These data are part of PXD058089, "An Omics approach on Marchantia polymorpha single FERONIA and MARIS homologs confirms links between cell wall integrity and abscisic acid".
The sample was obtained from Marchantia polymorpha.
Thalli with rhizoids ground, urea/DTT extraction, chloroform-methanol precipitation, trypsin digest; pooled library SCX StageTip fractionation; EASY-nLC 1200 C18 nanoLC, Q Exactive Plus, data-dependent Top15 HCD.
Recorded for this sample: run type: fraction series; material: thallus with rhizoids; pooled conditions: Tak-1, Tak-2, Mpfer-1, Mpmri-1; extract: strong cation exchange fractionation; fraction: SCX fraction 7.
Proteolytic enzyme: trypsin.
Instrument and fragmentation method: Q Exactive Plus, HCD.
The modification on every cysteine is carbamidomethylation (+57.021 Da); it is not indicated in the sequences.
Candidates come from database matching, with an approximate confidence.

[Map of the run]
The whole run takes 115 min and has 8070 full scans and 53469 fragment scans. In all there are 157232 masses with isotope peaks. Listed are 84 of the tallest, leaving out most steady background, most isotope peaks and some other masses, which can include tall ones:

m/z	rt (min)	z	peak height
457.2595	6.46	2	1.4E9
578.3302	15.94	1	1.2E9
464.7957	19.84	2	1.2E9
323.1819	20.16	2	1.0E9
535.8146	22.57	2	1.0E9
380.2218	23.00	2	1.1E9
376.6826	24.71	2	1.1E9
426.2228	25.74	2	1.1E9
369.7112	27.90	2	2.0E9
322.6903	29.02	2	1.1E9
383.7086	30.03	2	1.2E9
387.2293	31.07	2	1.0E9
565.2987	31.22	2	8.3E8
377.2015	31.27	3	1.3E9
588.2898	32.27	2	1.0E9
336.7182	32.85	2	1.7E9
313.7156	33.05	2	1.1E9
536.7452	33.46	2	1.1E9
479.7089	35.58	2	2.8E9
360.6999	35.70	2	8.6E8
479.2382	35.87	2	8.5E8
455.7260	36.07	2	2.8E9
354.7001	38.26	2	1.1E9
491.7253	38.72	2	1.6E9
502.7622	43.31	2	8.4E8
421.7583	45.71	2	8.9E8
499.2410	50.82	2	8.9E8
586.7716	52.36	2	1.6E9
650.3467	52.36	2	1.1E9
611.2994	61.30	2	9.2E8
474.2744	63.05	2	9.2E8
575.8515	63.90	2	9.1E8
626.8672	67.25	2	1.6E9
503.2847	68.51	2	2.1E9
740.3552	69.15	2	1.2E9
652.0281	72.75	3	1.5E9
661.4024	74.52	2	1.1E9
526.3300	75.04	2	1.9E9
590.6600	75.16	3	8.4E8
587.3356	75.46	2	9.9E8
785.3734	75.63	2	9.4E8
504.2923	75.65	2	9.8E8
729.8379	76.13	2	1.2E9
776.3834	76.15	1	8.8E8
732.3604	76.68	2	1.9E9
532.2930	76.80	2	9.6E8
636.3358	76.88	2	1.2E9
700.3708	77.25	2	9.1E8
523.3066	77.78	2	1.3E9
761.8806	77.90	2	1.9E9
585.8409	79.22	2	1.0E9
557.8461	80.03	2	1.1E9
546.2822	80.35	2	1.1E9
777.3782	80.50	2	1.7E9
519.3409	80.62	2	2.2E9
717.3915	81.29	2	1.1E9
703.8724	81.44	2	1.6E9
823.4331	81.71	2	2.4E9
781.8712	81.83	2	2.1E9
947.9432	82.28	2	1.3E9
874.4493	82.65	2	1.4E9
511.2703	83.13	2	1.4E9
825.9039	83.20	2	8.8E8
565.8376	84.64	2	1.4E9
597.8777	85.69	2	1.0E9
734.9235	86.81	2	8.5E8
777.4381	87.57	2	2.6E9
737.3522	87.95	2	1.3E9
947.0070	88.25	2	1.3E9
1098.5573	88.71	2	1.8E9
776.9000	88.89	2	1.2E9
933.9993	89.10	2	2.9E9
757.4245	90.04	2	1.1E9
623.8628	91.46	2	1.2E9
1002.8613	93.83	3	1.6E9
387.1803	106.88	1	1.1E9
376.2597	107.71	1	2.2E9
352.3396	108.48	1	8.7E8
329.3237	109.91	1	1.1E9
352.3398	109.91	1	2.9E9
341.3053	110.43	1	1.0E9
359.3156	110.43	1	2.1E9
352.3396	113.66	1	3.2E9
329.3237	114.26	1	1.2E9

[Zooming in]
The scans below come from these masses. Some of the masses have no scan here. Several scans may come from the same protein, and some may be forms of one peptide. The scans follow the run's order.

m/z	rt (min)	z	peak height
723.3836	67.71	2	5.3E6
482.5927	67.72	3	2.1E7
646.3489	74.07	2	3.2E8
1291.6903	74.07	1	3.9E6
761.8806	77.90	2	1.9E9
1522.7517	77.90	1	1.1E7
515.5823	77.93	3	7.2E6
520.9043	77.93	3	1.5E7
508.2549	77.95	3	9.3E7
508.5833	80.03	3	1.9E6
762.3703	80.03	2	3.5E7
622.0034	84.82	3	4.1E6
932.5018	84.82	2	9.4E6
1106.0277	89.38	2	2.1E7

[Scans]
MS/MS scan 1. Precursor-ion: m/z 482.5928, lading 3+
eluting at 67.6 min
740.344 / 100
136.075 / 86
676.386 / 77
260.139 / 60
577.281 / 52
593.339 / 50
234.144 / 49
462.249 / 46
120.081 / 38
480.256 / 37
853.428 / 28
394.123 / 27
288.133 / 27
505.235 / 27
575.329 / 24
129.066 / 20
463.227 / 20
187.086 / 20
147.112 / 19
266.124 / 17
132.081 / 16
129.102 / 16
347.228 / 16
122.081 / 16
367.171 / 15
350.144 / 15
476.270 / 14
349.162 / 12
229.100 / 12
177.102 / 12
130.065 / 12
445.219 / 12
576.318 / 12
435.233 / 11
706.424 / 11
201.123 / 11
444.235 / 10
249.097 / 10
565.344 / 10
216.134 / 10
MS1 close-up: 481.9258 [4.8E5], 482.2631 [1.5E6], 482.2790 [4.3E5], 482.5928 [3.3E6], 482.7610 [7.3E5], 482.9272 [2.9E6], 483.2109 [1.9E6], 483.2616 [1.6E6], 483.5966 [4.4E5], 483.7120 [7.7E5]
Likeliest peptide: QHTLIIYDDLSK, probability 0.99
Fragment ions: 129.102 -> y1-H2O | 136.075 -> imm(Y) | 147.112 -> y1 | 201.123 -> internal LS | 216.134 -> y2-H2O | 234.144 -> y2 | 249.097 -> b2-NH3 | 266.124 -> b2 | 347.228 -> y3 | 349.162 -> b3-H2O | 350.144 -> b3-NH3 | 367.171 -> b3 | 394.123 -> internal YDD | 463.227 -> b4-NH3 | 480.256 -> b4 | 565.344 -> a5 | 575.329 -> b5-H2O | 576.318 -> b5-NH3 | 577.281 -> y5 | 593.339 -> b5 | 706.424 -> b6 | 740.344 -> y6 | 853.428 -> y7

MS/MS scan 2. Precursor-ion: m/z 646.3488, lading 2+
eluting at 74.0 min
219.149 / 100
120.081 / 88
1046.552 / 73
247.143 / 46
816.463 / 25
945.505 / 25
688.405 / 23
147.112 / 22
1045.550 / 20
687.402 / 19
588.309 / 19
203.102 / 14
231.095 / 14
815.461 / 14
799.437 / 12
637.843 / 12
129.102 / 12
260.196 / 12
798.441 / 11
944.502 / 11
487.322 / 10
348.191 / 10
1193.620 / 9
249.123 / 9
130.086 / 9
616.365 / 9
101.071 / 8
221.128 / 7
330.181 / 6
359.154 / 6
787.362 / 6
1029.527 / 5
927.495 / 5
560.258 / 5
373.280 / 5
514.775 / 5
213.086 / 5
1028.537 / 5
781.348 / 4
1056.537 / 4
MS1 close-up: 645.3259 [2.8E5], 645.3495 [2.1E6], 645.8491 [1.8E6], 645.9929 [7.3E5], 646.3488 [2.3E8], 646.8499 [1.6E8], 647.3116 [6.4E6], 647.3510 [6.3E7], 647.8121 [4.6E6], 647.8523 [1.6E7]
Likeliest peptide: VFTEQAENLLK, probability 0.99
Fragment ions: 101.071 -> imm(Q) | 120.081 -> imm(F) | 129.102 -> y1-H2O | 130.086 -> y1-NH3 | 147.112 -> y1 | 203.102 -> internal TE-CO | 213.086 -> internal TE-H2O | 219.149 -> a2 | 221.128 -> internal FT-CO | 231.095 -> internal TE | 247.143 -> b2 | 249.123 -> internal FT | 260.196 -> y2 | 330.181 -> b3-H2O | 348.191 -> b3 | 359.154 -> internal TEQ | 373.280 -> y3 | 487.322 -> y4 | 616.365 -> y5 | 687.402 -> y6 | 787.362 -> b7-H2O | 798.441 -> y7-NH3 | 815.461 -> y7 | 944.502 -> y8 | 1045.550 -> y9

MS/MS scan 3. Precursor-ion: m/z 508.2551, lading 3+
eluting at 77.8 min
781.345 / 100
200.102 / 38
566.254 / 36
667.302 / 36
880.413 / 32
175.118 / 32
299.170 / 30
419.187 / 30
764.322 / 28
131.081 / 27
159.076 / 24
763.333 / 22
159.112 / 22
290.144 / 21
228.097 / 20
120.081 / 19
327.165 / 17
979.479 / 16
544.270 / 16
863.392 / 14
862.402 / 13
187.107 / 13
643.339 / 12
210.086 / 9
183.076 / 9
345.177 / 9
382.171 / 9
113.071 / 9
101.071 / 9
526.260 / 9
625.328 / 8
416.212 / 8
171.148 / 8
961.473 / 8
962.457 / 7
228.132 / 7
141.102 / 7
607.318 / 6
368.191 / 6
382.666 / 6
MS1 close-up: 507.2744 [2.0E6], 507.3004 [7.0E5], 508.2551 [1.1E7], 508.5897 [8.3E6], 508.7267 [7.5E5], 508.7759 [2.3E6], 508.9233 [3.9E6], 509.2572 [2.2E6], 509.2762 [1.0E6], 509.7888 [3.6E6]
Likeliest peptide: ASSVAQVVNTFEDR, probability 0.99
Fragment ions: 101.071 -> imm(Q) | 120.081 -> imm(F) | 131.081 -> a2 | 159.076 -> b2 | 159.112 -> internal SV-CO | 175.118 -> y1 | 187.107 -> internal SV | 200.102 -> internal AQ | 228.097 -> b3-H2O | 228.132 -> internal QV | 290.144 -> y2 | 299.170 -> internal VAQ | 327.165 -> b4-H2O | 345.177 -> b4 | 382.171 -> y6-H2O^2 | 382.666 -> y6-NH3^2 | 416.212 -> b5 | 419.187 -> y3 | 526.260 -> b6-H2O | 544.270 -> b6 | 566.254 -> y4 | 625.328 -> b7-H2O | 643.339 -> b7 | 667.302 -> y5 | 763.333 -> y6-H2O | 764.322 -> y6-NH3 | 781.345 -> y6 | 862.402 -> y7-H2O | 863.392 -> y7-NH3 | 880.413 -> y7 | 961.473 -> y8-H2O | 962.457 -> y8-NH3 | 979.479 -> y8

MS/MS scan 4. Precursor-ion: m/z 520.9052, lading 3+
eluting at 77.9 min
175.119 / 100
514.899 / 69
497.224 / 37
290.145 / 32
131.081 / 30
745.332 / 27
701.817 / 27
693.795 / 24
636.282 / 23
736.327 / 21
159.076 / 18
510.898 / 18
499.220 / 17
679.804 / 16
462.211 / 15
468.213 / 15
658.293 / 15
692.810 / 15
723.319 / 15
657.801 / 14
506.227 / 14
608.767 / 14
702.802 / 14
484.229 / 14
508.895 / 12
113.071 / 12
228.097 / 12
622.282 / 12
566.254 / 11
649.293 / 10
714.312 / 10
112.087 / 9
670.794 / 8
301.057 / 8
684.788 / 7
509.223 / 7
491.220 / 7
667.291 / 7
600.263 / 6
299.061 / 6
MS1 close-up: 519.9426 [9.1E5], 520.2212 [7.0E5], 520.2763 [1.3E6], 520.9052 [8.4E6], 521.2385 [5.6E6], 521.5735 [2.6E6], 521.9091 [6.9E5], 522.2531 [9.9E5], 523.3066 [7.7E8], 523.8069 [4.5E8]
Likeliest peptide: none found

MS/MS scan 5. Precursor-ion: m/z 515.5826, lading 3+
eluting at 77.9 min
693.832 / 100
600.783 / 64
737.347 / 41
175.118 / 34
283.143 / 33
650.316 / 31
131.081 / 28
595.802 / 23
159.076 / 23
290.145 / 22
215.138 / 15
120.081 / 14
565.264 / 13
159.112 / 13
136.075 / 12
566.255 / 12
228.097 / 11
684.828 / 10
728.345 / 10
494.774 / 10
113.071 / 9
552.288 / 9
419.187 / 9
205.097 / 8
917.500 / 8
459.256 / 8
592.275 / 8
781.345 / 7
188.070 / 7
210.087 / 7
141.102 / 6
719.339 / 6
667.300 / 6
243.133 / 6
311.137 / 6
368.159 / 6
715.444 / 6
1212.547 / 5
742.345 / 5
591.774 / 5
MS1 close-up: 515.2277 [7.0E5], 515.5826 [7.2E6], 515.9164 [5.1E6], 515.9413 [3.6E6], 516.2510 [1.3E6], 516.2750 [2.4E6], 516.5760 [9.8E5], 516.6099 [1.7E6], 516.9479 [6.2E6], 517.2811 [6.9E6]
Likeliest peptide: not identified

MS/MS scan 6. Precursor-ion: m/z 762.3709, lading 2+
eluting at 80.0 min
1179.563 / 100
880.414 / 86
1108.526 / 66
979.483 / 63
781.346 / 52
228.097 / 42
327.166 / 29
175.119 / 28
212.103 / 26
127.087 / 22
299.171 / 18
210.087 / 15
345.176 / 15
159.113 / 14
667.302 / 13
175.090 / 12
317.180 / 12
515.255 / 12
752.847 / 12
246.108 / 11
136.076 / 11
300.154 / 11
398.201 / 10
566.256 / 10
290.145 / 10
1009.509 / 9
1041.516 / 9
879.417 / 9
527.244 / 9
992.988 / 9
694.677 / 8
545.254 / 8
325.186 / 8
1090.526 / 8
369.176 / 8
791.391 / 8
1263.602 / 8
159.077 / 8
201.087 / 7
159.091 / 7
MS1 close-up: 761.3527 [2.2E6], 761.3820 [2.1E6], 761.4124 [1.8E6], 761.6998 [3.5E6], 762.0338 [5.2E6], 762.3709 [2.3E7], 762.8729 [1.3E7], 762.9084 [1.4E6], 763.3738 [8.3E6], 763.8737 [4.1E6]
Relative to scan 3, the neutral mass is about 0.98 Da heavier. Recurring here: that scan's b4, y1, y2, y4, y5, y6, y7 and y8. Shifted by that mass: scan 3's b6 to 545.254.
Likeliest peptide: ASSVAQ[+0.9840]VVNTFEDR, probability 0.99
Fragment ions: 159.077 -> b2 | 175.119 -> y1 | 201.087 -> internal AQ[+0.9840] | 228.097 -> b3-H2O | 246.108 -> b3 | 290.145 -> y2 | 300.154 -> internal VAQ[+0.9840] | 317.180 -> a4 | 327.166 -> b4-H2O | 345.176 -> b4 | 398.201 -> b5-H2O | 527.244 -> b6-H2O | 545.254 -> b6 | 566.256 -> y4 | 667.302 -> y5 | 781.346 -> y6 | 880.414 -> y7 | 979.483 -> y8 | 1108.526 -> y9 | 1179.563 -> y10

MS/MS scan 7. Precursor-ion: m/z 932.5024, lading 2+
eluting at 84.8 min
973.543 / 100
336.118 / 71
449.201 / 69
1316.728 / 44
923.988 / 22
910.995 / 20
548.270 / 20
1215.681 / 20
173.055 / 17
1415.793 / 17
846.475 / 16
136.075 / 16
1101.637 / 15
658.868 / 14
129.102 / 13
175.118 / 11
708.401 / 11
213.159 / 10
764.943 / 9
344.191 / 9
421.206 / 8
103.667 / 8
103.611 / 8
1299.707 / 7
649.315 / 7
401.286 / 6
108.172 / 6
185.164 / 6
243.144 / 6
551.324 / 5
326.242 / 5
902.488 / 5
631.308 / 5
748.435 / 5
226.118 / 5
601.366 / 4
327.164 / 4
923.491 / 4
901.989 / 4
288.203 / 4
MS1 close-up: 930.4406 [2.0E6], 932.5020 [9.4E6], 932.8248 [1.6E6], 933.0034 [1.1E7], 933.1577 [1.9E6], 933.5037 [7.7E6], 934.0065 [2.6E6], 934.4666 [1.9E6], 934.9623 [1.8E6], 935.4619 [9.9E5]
Likeliest peptide: [+43.0058]-EYLVTNKPQFAEIIR, probability 0.90
Fragment ions: 136.075 -> imm(Y) | 173.055 -> b1 | 175.118 -> y1 | 185.164 -> internal LV-CO | 213.159 -> internal LV | 226.118 -> internal PQ | 243.144 -> internal NK | 288.203 -> y2 | 336.118 -> b2 | 344.191 -> internal TNK | 401.286 -> y3 | 421.206 -> a3 | 449.201 -> b3 | 548.270 -> b4 | 551.324 -> y9^2 | 601.366 -> y5 | 631.308 -> b5-H2O | 649.315 -> b5 | 658.868 -> y11^2 | 708.401 -> y12^2 | 748.435 -> y6 | 764.943 -> y13^2 | 846.475 -> y14^2 | 923.491 -> precursor-H2O^2 | 923.988 -> precursor-NH3^2 | 973.543 -> y8 | 1101.637 -> y9 | 1215.681 -> y10 | 1299.707 -> y11-NH3 | 1316.728 -> y11 | 1415.793 -> y12

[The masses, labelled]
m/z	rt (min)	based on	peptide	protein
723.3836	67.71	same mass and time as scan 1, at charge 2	QHTLIIYDDLSK	atpA
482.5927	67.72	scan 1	QHTLIIYDDLSK	atpA
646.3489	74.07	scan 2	VFTEQAENLLK	atpA
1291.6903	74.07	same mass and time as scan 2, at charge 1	VFTEQAENLLK	atpA
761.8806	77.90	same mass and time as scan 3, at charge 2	ASSVAQVVNTFEDR	atpA
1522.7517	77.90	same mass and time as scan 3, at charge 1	ASSVAQVVNTFEDR	atpA
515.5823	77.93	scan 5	unknown	-
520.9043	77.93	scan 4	unknown	-
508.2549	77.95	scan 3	ASSVAQVVNTFEDR	atpA
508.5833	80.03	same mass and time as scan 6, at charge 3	ASSVAQ[+0.9840]VVNTFEDR	atpA
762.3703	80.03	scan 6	ASSVAQ[+0.9840]VVNTFEDR	atpA
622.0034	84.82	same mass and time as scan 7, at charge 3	[+43.0058]-EYLVTNKPQFAEIIR	atpA
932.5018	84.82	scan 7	[+43.0058]-EYLVTNKPQFAEIIR	atpA
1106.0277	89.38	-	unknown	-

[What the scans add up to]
- Scans 1, 2, 3, 6 and 7: 4 peptides of ATP synthase subunit alpha, chloroplastic (atpA, P06283). These scans cover residues 203-216, 255-266, 463-477 and 481-491 of its 507 residues.